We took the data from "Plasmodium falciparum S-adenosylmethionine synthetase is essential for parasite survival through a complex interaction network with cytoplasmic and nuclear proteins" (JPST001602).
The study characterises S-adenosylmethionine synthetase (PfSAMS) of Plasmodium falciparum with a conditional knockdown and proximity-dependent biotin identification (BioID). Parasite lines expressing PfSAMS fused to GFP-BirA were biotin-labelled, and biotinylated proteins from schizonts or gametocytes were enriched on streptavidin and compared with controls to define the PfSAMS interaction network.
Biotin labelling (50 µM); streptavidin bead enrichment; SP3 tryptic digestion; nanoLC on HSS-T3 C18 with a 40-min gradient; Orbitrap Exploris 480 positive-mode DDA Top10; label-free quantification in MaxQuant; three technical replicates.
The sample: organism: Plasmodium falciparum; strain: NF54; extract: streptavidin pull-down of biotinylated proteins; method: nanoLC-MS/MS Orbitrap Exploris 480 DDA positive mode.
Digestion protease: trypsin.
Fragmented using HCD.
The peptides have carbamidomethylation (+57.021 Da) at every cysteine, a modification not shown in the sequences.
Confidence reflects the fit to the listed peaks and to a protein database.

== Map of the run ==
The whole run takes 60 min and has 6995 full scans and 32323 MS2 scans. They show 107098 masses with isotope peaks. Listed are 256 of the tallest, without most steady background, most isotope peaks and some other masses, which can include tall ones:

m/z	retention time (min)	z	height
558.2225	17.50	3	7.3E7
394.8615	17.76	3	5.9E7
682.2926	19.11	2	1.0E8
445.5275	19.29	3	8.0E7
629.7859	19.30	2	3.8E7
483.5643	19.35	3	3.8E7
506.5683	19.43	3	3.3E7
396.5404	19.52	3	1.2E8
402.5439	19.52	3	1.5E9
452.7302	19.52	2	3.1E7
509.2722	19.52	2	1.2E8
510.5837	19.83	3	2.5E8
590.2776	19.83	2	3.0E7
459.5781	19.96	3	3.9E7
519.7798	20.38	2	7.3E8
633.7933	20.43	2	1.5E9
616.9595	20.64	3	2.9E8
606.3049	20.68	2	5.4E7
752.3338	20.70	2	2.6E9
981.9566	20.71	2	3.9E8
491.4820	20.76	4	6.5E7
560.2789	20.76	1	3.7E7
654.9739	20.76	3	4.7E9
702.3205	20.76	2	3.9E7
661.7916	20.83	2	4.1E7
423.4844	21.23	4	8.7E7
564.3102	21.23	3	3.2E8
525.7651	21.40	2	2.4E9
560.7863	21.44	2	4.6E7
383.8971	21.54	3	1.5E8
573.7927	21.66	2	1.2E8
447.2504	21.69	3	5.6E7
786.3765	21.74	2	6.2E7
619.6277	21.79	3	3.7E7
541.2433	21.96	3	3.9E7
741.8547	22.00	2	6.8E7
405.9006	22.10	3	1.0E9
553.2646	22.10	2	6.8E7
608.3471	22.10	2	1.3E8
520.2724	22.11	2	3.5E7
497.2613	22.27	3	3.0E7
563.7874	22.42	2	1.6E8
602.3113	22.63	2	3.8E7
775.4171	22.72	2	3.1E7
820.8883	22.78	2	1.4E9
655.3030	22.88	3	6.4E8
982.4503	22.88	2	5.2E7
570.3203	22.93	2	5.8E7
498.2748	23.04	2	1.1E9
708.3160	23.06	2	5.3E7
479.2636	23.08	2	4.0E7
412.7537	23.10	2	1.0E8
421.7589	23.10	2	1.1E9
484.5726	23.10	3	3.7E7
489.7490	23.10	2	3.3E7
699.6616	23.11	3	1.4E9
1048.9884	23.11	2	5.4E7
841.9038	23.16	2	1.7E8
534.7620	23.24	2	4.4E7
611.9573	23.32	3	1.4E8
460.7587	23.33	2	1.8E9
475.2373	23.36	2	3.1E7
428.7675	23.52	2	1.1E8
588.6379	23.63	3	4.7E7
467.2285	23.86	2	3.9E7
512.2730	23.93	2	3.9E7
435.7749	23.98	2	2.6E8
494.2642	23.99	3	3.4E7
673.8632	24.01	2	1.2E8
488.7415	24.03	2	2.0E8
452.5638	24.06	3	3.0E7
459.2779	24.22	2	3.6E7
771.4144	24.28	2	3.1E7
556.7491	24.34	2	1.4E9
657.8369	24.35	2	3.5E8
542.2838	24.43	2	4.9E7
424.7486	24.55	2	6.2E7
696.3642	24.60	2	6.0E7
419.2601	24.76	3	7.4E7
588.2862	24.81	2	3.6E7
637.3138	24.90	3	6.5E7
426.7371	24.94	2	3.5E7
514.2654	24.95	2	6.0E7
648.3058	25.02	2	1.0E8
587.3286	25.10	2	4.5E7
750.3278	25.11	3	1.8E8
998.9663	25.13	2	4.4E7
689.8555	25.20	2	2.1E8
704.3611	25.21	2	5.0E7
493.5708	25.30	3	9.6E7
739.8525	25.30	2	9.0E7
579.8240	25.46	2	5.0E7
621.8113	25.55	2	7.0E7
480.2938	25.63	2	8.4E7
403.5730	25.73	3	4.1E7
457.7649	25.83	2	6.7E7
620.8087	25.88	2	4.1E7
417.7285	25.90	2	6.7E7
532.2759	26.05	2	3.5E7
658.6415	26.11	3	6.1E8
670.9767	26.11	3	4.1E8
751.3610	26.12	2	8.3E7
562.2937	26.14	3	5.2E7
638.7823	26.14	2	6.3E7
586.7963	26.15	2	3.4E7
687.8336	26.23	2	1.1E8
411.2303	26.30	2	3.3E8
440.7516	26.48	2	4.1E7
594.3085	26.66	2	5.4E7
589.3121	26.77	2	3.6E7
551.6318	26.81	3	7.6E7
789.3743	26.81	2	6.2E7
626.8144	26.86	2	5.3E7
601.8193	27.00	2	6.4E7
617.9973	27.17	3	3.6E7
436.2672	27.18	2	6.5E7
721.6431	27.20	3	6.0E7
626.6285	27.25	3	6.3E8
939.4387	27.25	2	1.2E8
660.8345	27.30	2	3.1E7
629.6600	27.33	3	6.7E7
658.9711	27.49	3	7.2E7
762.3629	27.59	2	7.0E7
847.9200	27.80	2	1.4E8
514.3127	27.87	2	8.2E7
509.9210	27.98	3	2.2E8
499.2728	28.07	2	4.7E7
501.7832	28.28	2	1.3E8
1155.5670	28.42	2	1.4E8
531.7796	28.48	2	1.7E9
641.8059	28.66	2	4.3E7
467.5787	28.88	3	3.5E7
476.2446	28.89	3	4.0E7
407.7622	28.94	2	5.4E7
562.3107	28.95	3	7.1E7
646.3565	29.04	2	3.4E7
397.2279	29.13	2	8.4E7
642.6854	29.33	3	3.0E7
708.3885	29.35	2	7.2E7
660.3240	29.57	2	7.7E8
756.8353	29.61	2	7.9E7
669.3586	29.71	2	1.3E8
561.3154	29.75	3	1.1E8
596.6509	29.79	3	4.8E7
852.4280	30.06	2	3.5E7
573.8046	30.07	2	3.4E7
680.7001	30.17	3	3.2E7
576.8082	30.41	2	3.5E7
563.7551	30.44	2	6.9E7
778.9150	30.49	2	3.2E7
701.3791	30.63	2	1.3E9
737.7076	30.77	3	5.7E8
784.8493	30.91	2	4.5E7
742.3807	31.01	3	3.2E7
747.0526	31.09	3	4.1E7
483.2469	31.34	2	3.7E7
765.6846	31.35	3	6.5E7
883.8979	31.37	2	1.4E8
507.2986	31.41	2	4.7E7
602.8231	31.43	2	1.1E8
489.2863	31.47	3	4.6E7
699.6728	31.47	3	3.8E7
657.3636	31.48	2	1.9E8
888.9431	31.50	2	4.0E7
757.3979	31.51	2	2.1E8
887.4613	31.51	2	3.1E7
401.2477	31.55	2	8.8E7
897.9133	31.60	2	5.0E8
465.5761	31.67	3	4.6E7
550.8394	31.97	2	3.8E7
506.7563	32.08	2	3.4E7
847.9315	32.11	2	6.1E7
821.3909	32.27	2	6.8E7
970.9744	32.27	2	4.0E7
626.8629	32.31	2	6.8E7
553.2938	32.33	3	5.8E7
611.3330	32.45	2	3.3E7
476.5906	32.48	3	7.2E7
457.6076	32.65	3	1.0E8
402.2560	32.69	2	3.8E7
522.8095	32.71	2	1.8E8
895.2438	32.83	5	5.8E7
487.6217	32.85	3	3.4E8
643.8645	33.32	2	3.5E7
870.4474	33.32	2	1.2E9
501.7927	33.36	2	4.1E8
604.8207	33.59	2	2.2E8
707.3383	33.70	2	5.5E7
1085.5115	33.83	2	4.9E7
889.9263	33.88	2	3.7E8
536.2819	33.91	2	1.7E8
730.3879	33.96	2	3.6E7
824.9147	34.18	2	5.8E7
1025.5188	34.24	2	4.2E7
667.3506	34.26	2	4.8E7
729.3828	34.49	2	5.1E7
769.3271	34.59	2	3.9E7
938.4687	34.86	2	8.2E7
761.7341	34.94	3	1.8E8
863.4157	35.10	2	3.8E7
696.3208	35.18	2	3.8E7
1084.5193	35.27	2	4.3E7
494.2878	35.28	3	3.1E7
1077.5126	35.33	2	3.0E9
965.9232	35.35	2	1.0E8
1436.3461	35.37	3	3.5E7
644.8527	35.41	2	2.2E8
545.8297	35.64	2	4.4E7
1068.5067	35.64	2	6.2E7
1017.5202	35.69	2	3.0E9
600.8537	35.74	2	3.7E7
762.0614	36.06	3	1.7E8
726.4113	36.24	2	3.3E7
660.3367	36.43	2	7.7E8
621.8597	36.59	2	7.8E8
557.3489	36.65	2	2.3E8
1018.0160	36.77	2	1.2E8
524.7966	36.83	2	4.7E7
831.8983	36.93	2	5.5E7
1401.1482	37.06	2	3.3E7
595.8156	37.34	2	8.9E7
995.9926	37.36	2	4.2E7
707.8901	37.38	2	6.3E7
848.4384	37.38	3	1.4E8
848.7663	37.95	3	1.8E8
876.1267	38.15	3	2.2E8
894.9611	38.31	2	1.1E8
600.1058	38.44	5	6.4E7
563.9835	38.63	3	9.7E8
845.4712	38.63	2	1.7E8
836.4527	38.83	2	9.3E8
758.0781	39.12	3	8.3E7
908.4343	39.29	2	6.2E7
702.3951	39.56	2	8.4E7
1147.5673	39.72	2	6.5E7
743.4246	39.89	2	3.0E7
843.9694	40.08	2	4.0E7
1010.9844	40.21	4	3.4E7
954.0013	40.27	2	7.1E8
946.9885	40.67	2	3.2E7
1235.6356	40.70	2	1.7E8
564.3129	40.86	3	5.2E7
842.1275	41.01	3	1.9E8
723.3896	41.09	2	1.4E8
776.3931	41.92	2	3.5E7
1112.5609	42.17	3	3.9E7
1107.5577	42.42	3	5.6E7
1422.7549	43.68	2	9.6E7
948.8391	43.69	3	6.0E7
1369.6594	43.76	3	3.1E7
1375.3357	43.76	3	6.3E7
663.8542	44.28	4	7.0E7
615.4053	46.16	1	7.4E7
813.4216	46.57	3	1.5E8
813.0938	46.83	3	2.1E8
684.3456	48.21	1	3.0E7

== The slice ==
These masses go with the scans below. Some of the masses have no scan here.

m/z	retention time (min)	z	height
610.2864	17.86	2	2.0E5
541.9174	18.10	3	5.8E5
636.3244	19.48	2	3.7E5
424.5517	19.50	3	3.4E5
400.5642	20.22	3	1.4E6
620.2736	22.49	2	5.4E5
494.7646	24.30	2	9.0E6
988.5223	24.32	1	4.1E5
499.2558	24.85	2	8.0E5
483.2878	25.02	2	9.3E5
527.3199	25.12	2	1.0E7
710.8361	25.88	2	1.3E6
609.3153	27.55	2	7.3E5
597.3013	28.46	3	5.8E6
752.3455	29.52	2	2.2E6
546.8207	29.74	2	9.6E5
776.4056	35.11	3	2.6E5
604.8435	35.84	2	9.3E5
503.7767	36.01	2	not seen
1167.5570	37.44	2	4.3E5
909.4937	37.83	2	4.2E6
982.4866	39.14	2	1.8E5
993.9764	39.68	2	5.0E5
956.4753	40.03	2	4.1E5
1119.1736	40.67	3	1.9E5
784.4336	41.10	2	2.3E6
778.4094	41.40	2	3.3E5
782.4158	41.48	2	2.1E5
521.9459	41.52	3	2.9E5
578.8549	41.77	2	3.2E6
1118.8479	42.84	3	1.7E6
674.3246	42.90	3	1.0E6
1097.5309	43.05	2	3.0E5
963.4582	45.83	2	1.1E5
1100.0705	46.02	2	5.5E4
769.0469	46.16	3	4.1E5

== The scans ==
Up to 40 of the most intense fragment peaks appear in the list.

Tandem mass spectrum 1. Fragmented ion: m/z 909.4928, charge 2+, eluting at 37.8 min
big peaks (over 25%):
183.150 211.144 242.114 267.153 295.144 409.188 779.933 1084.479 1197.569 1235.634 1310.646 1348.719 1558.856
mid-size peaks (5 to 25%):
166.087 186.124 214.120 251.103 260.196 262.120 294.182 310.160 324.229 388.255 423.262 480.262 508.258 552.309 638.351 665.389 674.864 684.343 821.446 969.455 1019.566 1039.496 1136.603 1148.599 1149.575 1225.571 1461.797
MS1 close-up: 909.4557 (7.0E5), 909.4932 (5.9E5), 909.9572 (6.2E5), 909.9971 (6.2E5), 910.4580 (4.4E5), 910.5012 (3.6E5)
Likeliest peptide: GTTPILSEK(+226.08)IEYIK
Certainty: highly likely, 90%
Peak labels: {"internal PI-CO": 183.150, "internal PI": 211.144, "b3-H2O+": 242.114, "y2+": 260.196, "internal PIL": 324.229, "y3+": 423.262, "y4+": 552.309, "y5+": 665.389, "y9++": 674.864, "internal LSEK(+226.08)": 684.343, "y11++": 779.933, "y12-H2O++": 821.446, "y6+": 1019.566, "y7+": 1148.599, "y8+": 1235.634, "y9+": 1348.719, "y10+": 1461.797, "y11+": 1558.856}

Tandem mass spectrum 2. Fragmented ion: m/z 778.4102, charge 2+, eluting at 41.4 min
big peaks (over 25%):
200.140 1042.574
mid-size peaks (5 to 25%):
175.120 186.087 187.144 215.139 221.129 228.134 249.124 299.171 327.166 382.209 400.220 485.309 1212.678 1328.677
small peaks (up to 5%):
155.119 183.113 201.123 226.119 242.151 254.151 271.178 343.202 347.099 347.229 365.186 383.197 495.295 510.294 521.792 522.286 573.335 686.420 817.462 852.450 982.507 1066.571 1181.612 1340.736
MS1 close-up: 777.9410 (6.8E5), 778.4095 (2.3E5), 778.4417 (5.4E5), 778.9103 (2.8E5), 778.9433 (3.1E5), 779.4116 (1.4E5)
Likeliest peptide: NIFDTLDNIYSIK
Certainty: highly likely, 90%
Peak labels: {"a2+": 200.140, "b2+": 228.134, "y3+": 347.229, "y4+": 510.294, "y7+": 852.450, "y9+": 1066.571, "y10+": 1181.612, "y11+": 1328.677}

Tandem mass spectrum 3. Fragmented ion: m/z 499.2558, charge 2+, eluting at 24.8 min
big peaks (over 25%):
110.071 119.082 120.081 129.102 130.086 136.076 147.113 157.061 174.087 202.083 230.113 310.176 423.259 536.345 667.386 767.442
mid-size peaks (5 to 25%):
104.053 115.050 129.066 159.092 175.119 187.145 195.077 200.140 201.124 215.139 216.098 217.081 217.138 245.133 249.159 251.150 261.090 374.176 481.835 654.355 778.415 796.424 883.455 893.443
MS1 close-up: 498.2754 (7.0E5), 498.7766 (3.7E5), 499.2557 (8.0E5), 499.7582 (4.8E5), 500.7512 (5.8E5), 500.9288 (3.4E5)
Likeliest peptide: NSEMLLYK
Certainty: almost certain, 99%
Peak labels: {"immonium M": 104.053, "y1-H2O+": 129.102, "y1-NH3+": 130.086, "immonium Y": 136.076, "y1+": 147.113, "a2+": 174.087, "b2+": 202.083, "internal SE": 217.081, "internal ML-CO": 217.138, "internal ML": 245.133, "internal EM": 261.090, "y2+": 310.176, "internal EML": 374.176, "y3+": 423.259, "y4+": 536.345, "y5+": 667.386, "y6-H2O+": 778.415, "y6+": 796.424, "y7+": 883.455}

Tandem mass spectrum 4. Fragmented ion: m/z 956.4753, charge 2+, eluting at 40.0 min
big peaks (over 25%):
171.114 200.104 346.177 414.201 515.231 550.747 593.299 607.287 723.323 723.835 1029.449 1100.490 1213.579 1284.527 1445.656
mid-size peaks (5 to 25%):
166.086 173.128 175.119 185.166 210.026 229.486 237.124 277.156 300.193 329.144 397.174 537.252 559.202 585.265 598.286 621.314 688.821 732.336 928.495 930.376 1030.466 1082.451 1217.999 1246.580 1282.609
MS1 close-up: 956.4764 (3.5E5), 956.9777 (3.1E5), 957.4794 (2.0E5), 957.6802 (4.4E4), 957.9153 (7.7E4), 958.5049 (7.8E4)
Likeliest peptide: AQEDDKQDVALYSIVAF
Certainty: almost certain, 99%
Peak labels: {"y1+": 166.086, "internal VA": 171.114, "b2+": 200.104, "y2+": 237.124, "internal LY": 277.156, "internal SIV": 300.193, "b3+": 329.144, "internal QDVA": 414.201, "b9++": 515.231, "b10++": 550.747, "b5+": 559.202, "b11-H2O++": 598.286, "b11++": 607.287, "b12++": 688.821, "b13-H2O++": 723.323, "b13-NH3++": 723.835, "b13++": 732.336, "b8+": 930.376, "b9+": 1029.449, "b10+": 1100.490, "b11+": 1213.579, "b13-H2O+": 1445.656}

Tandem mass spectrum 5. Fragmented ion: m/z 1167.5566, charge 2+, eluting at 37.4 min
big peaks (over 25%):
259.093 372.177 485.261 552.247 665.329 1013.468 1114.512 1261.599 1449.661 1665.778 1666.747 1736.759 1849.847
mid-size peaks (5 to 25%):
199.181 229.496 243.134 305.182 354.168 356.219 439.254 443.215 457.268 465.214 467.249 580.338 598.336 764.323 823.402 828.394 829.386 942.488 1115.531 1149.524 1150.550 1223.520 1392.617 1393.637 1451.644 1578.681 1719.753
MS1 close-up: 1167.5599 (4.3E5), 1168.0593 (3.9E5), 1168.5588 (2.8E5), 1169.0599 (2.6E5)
Likeliest peptide: EELIIASEGMFTGQYISCGTK
Certainty: almost certain, 99%
Peak labels: {"internal EL": 243.134, "b2+": 259.093, "y3+": 305.182, "b3-H2O+": 354.168, "internal ELI": 356.219, "b3+": 372.177, "a4+": 457.268, "y4+": 465.214, "b4-H2O+": 467.249, "b4+": 485.261, "y5+": 552.247, "b5-H2O+": 580.338, "b5+": 598.336, "y6+": 665.329, "y7+": 828.394, "b9+": 942.488, "y9+": 1013.468, "y10+": 1114.512, "y11+": 1261.599, "y12+": 1392.617, "y13+": 1449.661, "y14+": 1578.681, "y16-NH3+": 1719.753, "y16+": 1736.759, "y17+": 1849.847}

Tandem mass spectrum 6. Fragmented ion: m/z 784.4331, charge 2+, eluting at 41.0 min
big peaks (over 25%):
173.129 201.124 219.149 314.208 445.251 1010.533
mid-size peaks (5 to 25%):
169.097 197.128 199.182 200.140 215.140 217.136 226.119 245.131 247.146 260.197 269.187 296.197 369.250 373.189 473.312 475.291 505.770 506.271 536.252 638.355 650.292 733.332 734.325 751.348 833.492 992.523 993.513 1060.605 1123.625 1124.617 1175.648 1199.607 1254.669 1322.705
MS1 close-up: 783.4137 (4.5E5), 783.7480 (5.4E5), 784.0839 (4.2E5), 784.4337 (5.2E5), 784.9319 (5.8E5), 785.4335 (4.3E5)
Likeliest peptide: SLIMIPQFYNTIK
Certainty: almost certain, 99%
Peak labels: {"a2+": 173.129, "internal TI-H2O": 197.128, "b2+": 201.124, "internal TI": 215.140, "internal IM-CO": 217.136, "internal PQ": 226.119, "internal IM": 245.131, "y2+": 260.197, "b3-H2O+": 296.197, "b3+": 314.208, "internal PQF": 373.189, "b4+": 445.251, "y4+": 475.291, "y8++": 505.770, "y8++ isotope": 506.271, "internal PQFY": 536.252, "y5+": 638.355, "internal PQFYN": 650.292, "internal PQFYNT": 751.348, "y8-H2O+": 992.523, "y8-NH3+": 993.513, "y8+": 1010.533, "y9+": 1123.625, "y10+": 1254.669}

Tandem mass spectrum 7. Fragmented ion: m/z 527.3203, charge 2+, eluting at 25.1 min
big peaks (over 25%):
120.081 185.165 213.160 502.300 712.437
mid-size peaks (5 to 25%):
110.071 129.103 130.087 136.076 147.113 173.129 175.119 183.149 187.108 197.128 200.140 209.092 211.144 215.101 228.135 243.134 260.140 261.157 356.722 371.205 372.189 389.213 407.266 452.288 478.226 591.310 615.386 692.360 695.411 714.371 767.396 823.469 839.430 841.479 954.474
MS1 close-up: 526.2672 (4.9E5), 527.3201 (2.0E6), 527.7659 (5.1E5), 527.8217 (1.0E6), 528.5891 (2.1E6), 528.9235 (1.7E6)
Likeliest peptide: VLEPIIQNK
Certainty: almost certain, 99%
Peak labels: {"y1-H2O+": 129.103, "y1-NH3+": 130.087, "y1+": 147.113, "internal PI-CO": 183.149, "a2+": 185.165, "internal PI": 211.144, "b2+": 213.160, "internal LE": 243.134, "y2+": 261.157, "y6++": 356.722, "y3-H2O+": 371.205, "y3-NH3+": 372.189, "y3+": 389.213, "internal PIIQ": 452.288, "y4+": 502.300, "y5+": 615.386, "y6-NH3+": 695.411, "y6+": 712.437, "y7-H2O+": 823.469, "y7+": 841.479}

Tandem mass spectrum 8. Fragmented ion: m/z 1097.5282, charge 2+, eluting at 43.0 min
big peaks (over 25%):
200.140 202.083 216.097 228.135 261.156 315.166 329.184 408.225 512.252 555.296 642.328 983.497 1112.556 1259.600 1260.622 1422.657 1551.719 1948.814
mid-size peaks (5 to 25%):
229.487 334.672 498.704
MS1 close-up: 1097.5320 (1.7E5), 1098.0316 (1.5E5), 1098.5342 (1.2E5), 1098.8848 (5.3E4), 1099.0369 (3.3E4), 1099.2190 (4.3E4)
Likeliest peptide: NSLNTIEYFENNLSFFNK
Certainty: almost certain, 99%
Peak labels: {"internal LN-CO": 200.140, "b2+": 202.083, "internal NT": 216.097, "internal LN": 228.135, "y2+": 261.156, "b3+": 315.166, "internal LNT": 329.184, "y3+": 408.225, "b5-H2O+": 512.252, "y4+": 555.296, "y5+": 642.328, "y8+": 983.497, "y9+": 1112.556, "y10+": 1259.600, "y11+": 1422.657, "y12+": 1551.719}

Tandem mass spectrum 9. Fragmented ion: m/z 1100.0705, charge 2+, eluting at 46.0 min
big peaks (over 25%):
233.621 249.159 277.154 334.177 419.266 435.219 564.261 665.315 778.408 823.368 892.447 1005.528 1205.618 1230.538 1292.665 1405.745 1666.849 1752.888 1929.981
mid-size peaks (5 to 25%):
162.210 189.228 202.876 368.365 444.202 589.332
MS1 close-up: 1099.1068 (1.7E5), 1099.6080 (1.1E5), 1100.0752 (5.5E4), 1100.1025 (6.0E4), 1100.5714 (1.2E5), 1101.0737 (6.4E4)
Likeliest peptide: LYGISMEISSILNITENSSK
Certainty: almost certain, 99%
Peak labels: {"a2+": 249.159, "b2+": 277.154, "b3+": 334.177, "y4+": 435.219, "y5+": 564.261, "y6+": 665.315, "y7+": 778.408, "y8+": 892.447, "y9+": 1005.528, "y11+": 1205.618, "y12+": 1292.665, "y13+": 1405.745, "y16+": 1752.888}

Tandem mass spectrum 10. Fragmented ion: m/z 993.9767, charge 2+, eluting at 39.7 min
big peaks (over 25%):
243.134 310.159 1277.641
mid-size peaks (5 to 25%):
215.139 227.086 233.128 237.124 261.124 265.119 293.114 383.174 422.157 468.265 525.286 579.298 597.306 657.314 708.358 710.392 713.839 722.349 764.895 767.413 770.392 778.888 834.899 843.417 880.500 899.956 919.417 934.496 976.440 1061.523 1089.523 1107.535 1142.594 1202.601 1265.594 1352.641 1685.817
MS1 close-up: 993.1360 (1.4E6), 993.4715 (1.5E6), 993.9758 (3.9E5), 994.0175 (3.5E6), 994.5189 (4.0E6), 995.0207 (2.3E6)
Likeliest peptide: YEEVISPNVFSCDLWK with an M+1 precursor
Certainty: more likely than not, 65%
Peak labels: {"a2+": 265.119, "b2+": 293.114, "b3+": 422.157, "b11+": 1265.594, "y11+": 1352.641}

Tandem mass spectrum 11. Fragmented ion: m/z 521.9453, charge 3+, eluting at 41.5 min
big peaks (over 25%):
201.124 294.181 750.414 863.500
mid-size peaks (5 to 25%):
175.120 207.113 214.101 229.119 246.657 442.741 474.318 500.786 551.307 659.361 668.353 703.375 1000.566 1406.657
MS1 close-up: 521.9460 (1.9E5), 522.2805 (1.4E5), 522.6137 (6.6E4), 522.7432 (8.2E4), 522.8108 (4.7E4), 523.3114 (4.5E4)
Likeliest peptide: DISFTHIDLSLFR
Certainty: almost certain, 99%
Peak labels: {"y1+": 175.120, "a2+": 201.124, "b2+": 229.119, "y8++": 500.786, "y9++": 551.307, "y11-H2O++": 659.361, "y11++": 668.353, "y6+": 750.414, "y7+": 863.500, "y8+": 1000.566}

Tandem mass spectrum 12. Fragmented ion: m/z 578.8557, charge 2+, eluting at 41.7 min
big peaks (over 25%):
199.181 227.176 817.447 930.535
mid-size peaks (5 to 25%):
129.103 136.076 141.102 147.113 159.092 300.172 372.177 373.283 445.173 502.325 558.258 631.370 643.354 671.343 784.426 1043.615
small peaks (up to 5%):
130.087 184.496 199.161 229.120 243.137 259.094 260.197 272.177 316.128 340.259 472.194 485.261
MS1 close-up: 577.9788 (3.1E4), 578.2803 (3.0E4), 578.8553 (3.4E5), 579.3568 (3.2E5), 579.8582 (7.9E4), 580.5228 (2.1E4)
Likeliest peptide: IILWEELIK
Certainty: almost certain, 99%
Peak labels: {"y1-H2O+": 129.103, "y1-NH3+": 130.087, "y1+": 147.113, "immonium W": 159.092, "a2+": 199.181, "b2+": 227.176, "internal EE": 259.094, "y2+": 260.197, "internal LW-CO": 272.177, "internal LW": 300.172, "internal WE": 316.128, "b3+": 340.259, "internal EEL": 372.177, "y3+": 373.283, "internal WEE": 445.173, "internal EELI": 485.261, "y4+": 502.325, "internal LWEE": 558.258, "y5+": 631.370, "b6+": 784.426, "y6+": 817.447, "y7+": 930.535, "y8+": 1043.615}

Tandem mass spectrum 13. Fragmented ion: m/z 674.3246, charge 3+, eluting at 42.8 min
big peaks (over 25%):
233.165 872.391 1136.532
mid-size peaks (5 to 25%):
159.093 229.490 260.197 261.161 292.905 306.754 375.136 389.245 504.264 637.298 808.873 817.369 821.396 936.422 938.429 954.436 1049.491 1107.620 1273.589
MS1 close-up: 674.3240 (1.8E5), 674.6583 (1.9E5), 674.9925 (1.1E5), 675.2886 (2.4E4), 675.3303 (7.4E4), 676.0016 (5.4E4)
Likeliest peptide: LFQDMLHSIDWMDEIK
Certainty: almost certain, 99%
Peak labels: {"immonium W": 159.093, "a2+": 233.165, "y2+": 260.197, "b2+": 261.161, "internal QDM": 375.136, "y3+": 389.245, "y4+": 504.264, "y10++": 637.298, "y6+": 821.396, "b14-H2O++": 872.391, "y7+": 936.422, "y15++": 954.436, "y8+": 1049.491, "y9+": 1136.532, "y10+": 1273.589}

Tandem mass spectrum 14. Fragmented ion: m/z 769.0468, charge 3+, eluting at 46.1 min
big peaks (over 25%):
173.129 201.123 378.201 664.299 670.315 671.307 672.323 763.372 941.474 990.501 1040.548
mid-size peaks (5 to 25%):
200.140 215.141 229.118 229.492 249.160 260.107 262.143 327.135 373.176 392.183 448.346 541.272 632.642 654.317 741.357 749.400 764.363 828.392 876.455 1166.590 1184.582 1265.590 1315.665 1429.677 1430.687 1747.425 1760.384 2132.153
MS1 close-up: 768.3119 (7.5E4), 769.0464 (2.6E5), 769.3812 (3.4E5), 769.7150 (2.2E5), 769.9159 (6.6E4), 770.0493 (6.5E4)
Likeliest peptide: SLDLFHDLVSGMNIVCLEDK
Certainty: almost certain, 99%
Peak labels: {"a2+": 173.129, "b2+": 201.123, "internal LD": 229.118, "internal VC": 260.107, "y2+": 262.143, "y3-H2O+": 373.176, "y5+": 664.299, "y6+": 763.372, "b7+": 828.392, "y7+": 876.455, "b8+": 941.474, "y8+": 990.501, "b9+": 1040.548, "b11-H2O+": 1166.590, "b11+": 1184.582, "y11+": 1265.590, "b13+": 1429.677, "b13+ isotope": 1430.687}

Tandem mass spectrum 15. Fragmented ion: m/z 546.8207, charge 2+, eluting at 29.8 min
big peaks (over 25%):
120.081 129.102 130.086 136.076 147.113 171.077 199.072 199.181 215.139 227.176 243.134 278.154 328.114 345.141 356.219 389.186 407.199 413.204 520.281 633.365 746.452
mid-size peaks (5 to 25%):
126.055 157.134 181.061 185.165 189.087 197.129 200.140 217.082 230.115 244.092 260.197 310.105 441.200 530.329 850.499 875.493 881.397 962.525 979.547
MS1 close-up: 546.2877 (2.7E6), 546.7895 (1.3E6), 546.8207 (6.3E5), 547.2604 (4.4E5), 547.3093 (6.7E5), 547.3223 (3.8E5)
Likeliest peptide: IENSILYIK
Certainty: highly likely, 95%
Peak labels: {"y1-H2O+": 129.102, "y1-NH3+": 130.086, "immonium Y": 136.076, "y1+": 147.113, "a2+": 215.139, "b2+": 243.134, "y2+": 260.197, "y7+": 850.499, "y8-NH3+": 962.525, "y8+": 979.547}
Likely interfering peptide: ESEILLEMK [z=2] - b2+ 217.082, y2+ 278.154, y3+ 407.199, y4+ 520.281, y5+ 633.365, y6+ 746.452, y7+ 875.493

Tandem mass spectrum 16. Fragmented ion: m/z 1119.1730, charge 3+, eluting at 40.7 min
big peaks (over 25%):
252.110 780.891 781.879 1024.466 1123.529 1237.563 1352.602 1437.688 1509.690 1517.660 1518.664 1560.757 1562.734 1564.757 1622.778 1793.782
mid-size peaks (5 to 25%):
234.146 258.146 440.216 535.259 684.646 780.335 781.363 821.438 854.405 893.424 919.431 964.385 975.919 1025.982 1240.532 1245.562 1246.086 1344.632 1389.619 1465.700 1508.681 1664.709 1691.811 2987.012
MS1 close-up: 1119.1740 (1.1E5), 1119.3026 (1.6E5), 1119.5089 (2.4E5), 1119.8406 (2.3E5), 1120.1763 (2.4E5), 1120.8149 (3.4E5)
Likeliest peptide: FGVSYPEHLDDEQFEPLN(+0.98)NVMLNMMEQK
Certainty: more likely than not, 80%
Alternative assignments: FGVSYPEHLDDEQFEPLNN(+0.98)VMLNMMEQK (less likely, 10%)
Peak labels (best match): {"y2-NH3+": 258.146, "internal PLN(+0.98)N": 440.216, "y4+": 535.259, "y6+": 780.335, "y13++": 781.879, "y7+": 893.424, "y8+": 1024.466, "y9+": 1123.529, "y10+": 1237.563, "y11+": 1352.602, "b12+": 1389.619, "y12+": 1465.700, "b13+": 1517.660, "b13+ isotope": 1518.664, "y13+": 1562.734, "b14+": 1664.709, "y14+": 1691.811, "b15+": 1793.782}

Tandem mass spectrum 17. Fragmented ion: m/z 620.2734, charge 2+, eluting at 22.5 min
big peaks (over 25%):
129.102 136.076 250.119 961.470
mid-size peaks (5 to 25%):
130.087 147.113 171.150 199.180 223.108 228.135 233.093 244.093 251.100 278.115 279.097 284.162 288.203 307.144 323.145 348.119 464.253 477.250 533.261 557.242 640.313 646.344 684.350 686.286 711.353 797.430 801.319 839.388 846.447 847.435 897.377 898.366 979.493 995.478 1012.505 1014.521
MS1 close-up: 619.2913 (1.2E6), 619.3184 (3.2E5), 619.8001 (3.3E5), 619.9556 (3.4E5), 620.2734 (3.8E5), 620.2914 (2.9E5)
Likeliest peptide: YDSYAYGCLK
Certainty: almost certain, 99%
Peak labels: {"y1-H2O+": 129.102, "y1-NH3+": 130.087, "immonium Y": 136.076, "y1+": 147.113, "a2+": 251.100, "b2+": 279.097, "b3-H2O+": 348.119, "y4+": 477.250, "y5+": 640.313, "y6+": 711.353}

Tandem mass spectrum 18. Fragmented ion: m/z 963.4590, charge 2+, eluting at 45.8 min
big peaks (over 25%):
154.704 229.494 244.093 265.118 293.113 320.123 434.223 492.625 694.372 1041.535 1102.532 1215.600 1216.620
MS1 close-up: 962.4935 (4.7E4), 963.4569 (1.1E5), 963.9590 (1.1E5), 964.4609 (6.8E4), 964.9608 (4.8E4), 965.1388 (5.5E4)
Likeliest peptide: EYFDGVLTCFFLDTAK
Certainty: highly likely, 90%
Peak labels: {"a2+": 265.118, "b2+": 293.113, "internal FDG": 320.123, "y4+": 434.223, "y6+": 694.372, "y9+": 1102.532, "y10+": 1215.600}

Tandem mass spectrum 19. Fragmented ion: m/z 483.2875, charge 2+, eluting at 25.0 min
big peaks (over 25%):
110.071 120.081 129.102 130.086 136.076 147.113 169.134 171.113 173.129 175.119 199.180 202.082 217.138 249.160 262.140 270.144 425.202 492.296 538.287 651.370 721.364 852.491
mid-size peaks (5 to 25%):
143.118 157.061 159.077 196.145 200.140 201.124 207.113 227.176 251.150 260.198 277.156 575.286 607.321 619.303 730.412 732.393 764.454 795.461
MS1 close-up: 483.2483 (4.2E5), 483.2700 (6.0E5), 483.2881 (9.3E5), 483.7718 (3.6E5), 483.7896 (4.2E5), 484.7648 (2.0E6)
Likeliest peptide: LGGTTYIIK
Certainty: almost certain, 99%
Peak labels: {"y1-H2O+": 129.102, "y1-NH3+": 130.086, "immonium Y": 136.076, "a2+": 143.118, "y1+": 147.113, "b2+": 171.113, "a3+": 200.140, "y2+": 260.198, "b6-H2O+": 575.286, "y7+": 795.461, "y8+": 852.491}

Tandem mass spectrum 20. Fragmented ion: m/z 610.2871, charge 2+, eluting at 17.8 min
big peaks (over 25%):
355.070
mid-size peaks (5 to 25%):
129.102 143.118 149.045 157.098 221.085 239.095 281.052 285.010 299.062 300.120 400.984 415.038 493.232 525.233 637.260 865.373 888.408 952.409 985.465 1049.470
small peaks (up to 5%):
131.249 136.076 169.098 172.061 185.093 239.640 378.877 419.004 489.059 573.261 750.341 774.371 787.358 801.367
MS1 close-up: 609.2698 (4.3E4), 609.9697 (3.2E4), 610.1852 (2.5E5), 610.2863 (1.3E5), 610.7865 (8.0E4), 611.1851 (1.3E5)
Likeliest peptide: VAPSDIEEGM(+15.99)R
Certainty: almost certain, 99%
Peak labels: {"a2+": 143.118, "y9-CH4SO++": 493.232, "y9++": 525.233, "y5-CH4SO+": 573.261, "y5+": 637.260, "y6+": 750.341, "y7+": 865.373, "y8-CH4SO+": 888.408, "y8+": 952.409, "y9-CH4SO+": 985.465, "y9+": 1049.470}

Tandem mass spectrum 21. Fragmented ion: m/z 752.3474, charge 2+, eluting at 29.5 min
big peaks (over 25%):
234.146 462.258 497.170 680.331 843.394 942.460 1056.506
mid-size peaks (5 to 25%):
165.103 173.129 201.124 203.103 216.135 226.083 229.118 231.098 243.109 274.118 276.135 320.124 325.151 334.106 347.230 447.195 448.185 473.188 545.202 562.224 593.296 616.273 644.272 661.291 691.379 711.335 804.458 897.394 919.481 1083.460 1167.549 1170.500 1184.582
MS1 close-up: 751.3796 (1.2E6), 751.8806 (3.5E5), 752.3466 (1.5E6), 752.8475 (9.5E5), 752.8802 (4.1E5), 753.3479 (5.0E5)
Likeliest peptide: DGFQNVYSMDISK
Certainty: almost certain, 99%
Peak labels: {"internal IS-CO": 173.129, "internal IS": 201.124, "y2-H2O+": 216.135, "internal DI": 229.118, "y2+": 234.146, "internal QN": 243.109, "internal FQ": 276.135, "b3+": 320.124, "internal SMD": 334.106, "y3+": 347.230, "internal SMDI": 447.195, "b4+": 448.185, "y4+": 462.258, "internal YSMD": 497.170, "b5-NH3+": 545.202, "b5+": 562.224, "y5+": 593.296, "b6-NH3+": 644.272, "b6+": 661.291, "y6+": 680.331, "y7+": 843.394, "y8+": 942.460, "y9+": 1056.506, "y10-NH3+": 1167.549}

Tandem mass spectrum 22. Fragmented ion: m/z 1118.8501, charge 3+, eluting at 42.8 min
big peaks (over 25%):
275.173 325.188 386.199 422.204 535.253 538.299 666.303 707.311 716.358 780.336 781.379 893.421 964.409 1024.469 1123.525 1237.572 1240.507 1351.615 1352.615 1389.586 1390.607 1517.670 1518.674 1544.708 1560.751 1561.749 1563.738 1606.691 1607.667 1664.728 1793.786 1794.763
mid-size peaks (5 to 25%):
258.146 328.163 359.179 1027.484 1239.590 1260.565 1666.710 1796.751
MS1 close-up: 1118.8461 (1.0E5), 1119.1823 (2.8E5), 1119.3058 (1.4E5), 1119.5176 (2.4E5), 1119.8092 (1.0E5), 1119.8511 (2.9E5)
Likeliest peptide: FGVSYPEHLDDEQFEPLNNVMLNMMEQK
Certainty: almost certain, 99%
Peak labels: {"y2-NH3+": 258.146, "y2+": 275.173, "internal PLN": 325.188, "internal NNV": 328.163, "y3-H2O+": 386.199, "y4+": 535.253, "internal PLNNV": 538.299, "y5+": 666.303, "y6+": 780.336, "y13++": 781.379, "y7+": 893.421, "y8+": 1024.469, "y9+": 1123.525, "y10+": 1237.572, "b11+": 1260.565, "y11+": 1351.615, "y22++": 1352.615, "b12+": 1389.586, "b13+": 1517.670, "b13+ isotope": 1518.674, "y13-NH3+": 1544.708, "y13+": 1561.749, "b14+": 1664.728, "b15+": 1793.786}

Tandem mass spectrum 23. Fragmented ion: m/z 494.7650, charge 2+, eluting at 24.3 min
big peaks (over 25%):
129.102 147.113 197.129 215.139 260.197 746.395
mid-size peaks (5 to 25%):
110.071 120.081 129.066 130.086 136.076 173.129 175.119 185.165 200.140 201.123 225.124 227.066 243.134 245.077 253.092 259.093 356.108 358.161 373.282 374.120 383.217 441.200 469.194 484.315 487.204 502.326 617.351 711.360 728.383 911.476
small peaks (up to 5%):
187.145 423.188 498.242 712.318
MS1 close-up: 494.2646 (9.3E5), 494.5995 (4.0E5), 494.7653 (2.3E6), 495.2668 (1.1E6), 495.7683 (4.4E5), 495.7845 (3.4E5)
Likeliest peptide: EIEDEIIK
Certainty: almost certain, 99%
Peak labels: {"y1-H2O+": 129.102, "y1-NH3+": 130.086, "y1+": 147.113, "a2+": 215.139, "b2-H2O+": 225.124, "internal ED-H2O": 227.066, "b2+": 243.134, "internal ED": 245.077, "y2+": 260.197, "internal EDE-H2O": 356.108, "internal IED": 358.161, "y3+": 373.282, "internal EDE": 374.120, "b4-H2O+": 469.194, "y4-H2O+": 484.315, "b4+": 487.204, "y4+": 502.326, "y5+": 617.351, "y6-H2O+": 728.383, "y6+": 746.395}

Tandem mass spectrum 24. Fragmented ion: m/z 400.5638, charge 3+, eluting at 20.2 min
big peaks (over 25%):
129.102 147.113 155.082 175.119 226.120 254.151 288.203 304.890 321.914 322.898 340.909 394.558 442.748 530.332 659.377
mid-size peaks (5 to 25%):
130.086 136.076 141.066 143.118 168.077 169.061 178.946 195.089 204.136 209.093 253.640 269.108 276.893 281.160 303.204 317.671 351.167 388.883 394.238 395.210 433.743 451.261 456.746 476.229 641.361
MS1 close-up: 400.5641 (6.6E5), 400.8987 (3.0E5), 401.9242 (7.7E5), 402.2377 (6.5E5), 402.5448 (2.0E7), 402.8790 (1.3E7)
Likeliest peptide: QGLNKEELIR
Certainty: almost certain, 99%
Peak labels: {"b2-H2O+": 168.077, "b2-NH3+": 169.061, "y1+": 175.119, "b3-H2O+": 281.160, "y2+": 288.203, "y6++": 394.238, "precursor-H2O+++": 394.558, "b4-H2O+": 395.210, "y7-NH3++": 442.748, "y7++": 451.261, "b8++": 456.746, "y4+": 530.332, "y5-H2O+": 641.361, "y5+": 659.377}

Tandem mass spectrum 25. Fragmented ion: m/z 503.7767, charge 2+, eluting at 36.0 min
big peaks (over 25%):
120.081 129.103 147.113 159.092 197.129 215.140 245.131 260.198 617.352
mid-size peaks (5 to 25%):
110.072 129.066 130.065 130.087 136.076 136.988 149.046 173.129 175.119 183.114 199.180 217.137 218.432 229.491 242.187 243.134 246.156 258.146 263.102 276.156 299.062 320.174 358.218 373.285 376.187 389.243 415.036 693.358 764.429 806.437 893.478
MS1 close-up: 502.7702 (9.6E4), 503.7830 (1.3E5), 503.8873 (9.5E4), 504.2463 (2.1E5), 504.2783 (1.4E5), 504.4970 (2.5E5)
Likeliest peptide: ELFDLLEK
Certainty: highly likely, 90%
Peak labels: {"immonium F": 120.081, "y1-H2O+": 129.103, "y1-NH3+": 130.087, "y1+": 147.113, "a2+": 215.140, "b2+": 243.134, "y2-H2O+": 258.146, "y2+": 276.156, "internal LFD": 376.187, "y3+": 389.243, "y5+": 617.352, "y6+": 764.429}

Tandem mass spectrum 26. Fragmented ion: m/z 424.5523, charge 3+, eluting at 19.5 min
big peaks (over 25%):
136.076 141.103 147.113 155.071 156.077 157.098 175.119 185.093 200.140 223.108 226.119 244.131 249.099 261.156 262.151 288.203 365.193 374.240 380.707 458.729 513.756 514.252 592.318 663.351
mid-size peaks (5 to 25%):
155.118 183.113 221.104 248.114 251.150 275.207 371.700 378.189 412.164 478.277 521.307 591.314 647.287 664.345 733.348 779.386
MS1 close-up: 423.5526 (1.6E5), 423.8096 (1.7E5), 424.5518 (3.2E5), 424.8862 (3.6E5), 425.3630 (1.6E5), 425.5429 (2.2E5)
Likeliest peptide: NIQHEEFLNK
Certainty: almost certain, 99%
Peak labels: {"y1+": 147.113, "a2+": 200.140, "y2-NH3+": 244.131, "y2+": 261.156, "y3+": 374.240, "y7++": 458.729, "y8-H2O++": 513.756, "y8-NH3++": 514.252, "y4+": 521.307, "y6+": 779.386}

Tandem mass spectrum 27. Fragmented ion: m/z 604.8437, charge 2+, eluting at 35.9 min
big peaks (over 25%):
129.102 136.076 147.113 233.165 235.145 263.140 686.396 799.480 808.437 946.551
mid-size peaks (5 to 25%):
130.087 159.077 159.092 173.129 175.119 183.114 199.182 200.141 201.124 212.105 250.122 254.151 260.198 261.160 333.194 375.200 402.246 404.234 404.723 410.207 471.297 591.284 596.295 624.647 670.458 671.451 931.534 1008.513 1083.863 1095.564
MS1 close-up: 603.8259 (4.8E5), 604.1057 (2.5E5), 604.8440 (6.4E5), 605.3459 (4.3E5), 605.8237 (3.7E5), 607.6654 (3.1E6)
Likeliest peptide: YVFLGNLINR
Certainty: almost certain, 99%
Peak labels: {"immonium Y": 136.076, "y1+": 175.119, "internal FL-CO": 233.165, "a2+": 235.145, "internal FL": 261.160, "b2+": 263.140, "y3+": 402.246, "b3+": 410.207, "y6+": 686.396, "y7+": 799.480, "y8+": 946.551}

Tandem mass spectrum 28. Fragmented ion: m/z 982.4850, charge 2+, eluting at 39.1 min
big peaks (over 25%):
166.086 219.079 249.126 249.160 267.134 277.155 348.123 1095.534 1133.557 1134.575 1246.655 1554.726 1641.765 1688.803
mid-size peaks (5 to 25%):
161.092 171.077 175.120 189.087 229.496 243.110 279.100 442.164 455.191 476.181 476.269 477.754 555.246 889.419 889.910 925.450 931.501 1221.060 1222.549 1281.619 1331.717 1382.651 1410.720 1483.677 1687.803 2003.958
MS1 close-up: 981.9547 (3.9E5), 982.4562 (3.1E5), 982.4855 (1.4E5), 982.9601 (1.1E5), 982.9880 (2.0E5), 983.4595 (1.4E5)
Likeliest peptide: YIYDYLSDNDLIDTIK
Certainty: highly likely, 90%
Peak labels: {"a2+": 249.160, "b2+": 277.155, "y4+": 476.269, "b4+": 555.246, "y8+": 931.501, "y10+": 1133.557, "y11+": 1246.655, "y14+": 1687.803, "y14+ isotope": 1688.803}

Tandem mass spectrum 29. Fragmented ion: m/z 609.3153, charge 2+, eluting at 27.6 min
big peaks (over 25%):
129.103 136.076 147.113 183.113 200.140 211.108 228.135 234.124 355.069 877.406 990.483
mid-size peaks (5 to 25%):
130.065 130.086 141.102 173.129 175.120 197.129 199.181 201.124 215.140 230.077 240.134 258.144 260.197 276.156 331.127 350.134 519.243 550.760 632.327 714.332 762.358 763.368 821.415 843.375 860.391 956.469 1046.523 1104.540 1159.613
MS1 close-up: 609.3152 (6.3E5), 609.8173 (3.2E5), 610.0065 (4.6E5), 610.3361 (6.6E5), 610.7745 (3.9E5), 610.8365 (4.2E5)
Likeliest peptide: ININMLNEEK
Certainty: almost certain, 99%
Peak labels: {"y1-H2O+": 129.103, "y1-NH3+": 130.086, "y1+": 147.113, "a2+": 200.140, "b2-NH3+": 211.108, "b2+": 228.135, "y2-H2O+": 258.144, "y2+": 276.156, "y4+": 519.243, "y5+": 632.327, "y6+": 763.368, "y7-NH3+": 860.391, "y7+": 877.406, "y9+": 1104.540}

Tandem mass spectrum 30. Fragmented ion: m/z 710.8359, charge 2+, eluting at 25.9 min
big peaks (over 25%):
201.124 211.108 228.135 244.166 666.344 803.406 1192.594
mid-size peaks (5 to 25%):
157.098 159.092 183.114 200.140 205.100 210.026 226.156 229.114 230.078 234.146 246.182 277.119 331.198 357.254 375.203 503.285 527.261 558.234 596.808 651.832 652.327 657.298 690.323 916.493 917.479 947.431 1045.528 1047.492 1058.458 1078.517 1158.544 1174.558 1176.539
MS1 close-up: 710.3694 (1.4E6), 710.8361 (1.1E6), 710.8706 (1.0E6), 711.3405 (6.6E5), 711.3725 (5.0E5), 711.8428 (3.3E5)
Likeliest peptide: DINDNDDYVLPK
Certainty: highly likely, 90%
Peak labels: {"a2+": 201.124, "b2-H2O+": 211.108, "y2-H2O+": 226.156, "b2+": 229.114, "y2+": 244.166, "y3+": 357.254, "y9+": 1078.517, "y10-H2O+": 1174.558}
Likely interfering peptide: VQFELHYQEVK [z=2] - b2+ 228.135, y2+ 246.182, b3+ 375.203, y4+ 503.285, y5+ 666.344, y6+ 803.406, y7+ 916.493, y8+ 1045.528, y9+ 1192.594

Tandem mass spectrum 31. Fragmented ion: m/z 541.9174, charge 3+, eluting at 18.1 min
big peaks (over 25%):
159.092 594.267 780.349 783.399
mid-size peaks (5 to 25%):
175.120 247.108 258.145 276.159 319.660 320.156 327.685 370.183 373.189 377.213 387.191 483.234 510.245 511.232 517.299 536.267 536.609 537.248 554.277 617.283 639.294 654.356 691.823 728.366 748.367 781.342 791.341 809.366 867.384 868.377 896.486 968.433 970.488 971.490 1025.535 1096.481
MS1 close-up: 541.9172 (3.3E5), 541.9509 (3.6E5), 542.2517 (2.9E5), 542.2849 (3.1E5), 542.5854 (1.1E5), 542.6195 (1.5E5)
Likeliest peptide: QYVHQTSWGCTTR
Certainty: almost certain, 99%
Peak labels: {"immonium W": 159.092, "y1+": 175.120, "b5-H2O++": 319.660, "b5-NH3++": 320.156, "b6-H2O++": 370.183, "b3-H2O+": 373.189, "y3+": 377.213, "b4-H2O+": 510.245, "b4-NH3+": 511.232, "y4+": 537.248, "y5+": 594.267, "y10++": 617.283, "b5-NH3+": 639.294, "y6+": 780.349, "y7+": 867.384, "y8+": 968.433, "y9+": 1096.481}
Likely interfering peptide: KLDNQEIEHIQEK [z=3] - y2+ 276.159, y4+ 517.299, y5+ 654.356, b6+ 728.366, y6+ 783.399, y7+ 896.486, b8+ 970.488, y8+ 1025.535

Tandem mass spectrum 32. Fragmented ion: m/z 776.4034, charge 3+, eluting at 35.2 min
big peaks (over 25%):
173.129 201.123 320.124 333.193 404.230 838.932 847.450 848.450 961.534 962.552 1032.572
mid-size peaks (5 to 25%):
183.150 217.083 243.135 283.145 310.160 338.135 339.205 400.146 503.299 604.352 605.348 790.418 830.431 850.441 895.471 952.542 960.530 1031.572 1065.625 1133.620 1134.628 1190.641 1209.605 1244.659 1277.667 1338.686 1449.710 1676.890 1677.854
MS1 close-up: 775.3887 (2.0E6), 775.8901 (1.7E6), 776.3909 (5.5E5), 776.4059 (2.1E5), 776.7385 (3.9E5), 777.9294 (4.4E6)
Likeliest peptide: SLSSYIPIQENLDNLDHIQK
Certainty: highly likely, 90%
Peak labels: {"a2+": 173.129, "b2+": 201.123, "internal SSY-H2O": 320.124, "internal SSY": 338.135, "internal PIQ": 339.205, "y13++": 790.418, "y14-NH3++": 830.431, "y14++": 838.932, "y7-NH3+": 850.441, "y15++": 895.471, "y10+": 1209.605, "y11+": 1338.686, "y12-NH3+": 1449.710, "y14+": 1676.890}

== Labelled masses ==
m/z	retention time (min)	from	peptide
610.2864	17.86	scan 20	VAPSDIEEGM(+15.99)R
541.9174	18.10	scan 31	QYVHQTSWGCTTR
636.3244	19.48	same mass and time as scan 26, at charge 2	NIQHEEFLNK
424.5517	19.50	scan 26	NIQHEEFLNK
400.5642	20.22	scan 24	QGLNKEELIR
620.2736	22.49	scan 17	YDSYAYGCLK
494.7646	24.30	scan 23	EIEDEIIK
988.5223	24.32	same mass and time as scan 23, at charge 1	EIEDEIIK
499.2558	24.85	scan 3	NSEMLLYK
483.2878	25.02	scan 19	LGGTTYIIK
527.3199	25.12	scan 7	VLEPIIQNK
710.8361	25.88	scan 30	DINDNDDYVLPK
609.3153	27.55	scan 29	ININMLNEEK
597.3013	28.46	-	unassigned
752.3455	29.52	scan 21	DGFQNVYSMDISK
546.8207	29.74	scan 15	IENSILYIK
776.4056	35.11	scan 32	SLSSYIPIQENLDNLDHIQK
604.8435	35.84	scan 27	YVFLGNLINR
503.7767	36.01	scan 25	ELFDLLEK
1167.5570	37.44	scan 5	EELIIASEGMFTGQYISCGTK
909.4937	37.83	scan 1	GTTPILSEK(+226.08)IEYIK
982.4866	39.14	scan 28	YIYDYLSDNDLIDTIK
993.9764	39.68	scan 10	YEEVISPNVFSCDLWK with an M+1 precursor (uncertain)
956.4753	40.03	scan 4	AQEDDKQDVALYSIVAF
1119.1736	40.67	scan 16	FGVSYPEHLDDEQFEPLN(+0.98)NVMLNMMEQK (site uncertain)
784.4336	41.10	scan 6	SLIMIPQFYNTIK
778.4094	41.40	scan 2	NIFDTLDNIYSIK
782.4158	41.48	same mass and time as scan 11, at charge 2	DISFTHIDLSLFR
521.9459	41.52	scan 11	DISFTHIDLSLFR
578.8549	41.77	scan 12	IILWEELIK
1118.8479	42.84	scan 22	FGVSYPEHLDDEQFEPLNNVMLNMMEQK
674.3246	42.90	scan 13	LFQDMLHSIDWMDEIK
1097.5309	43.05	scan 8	NSLNTIEYFENNLSFFNK
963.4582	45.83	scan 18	EYFDGVLTCFFLDTAK
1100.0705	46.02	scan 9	LYGISMEISSILNITENSSK
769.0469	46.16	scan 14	SLDLFHDLVSGMNIVCLEDK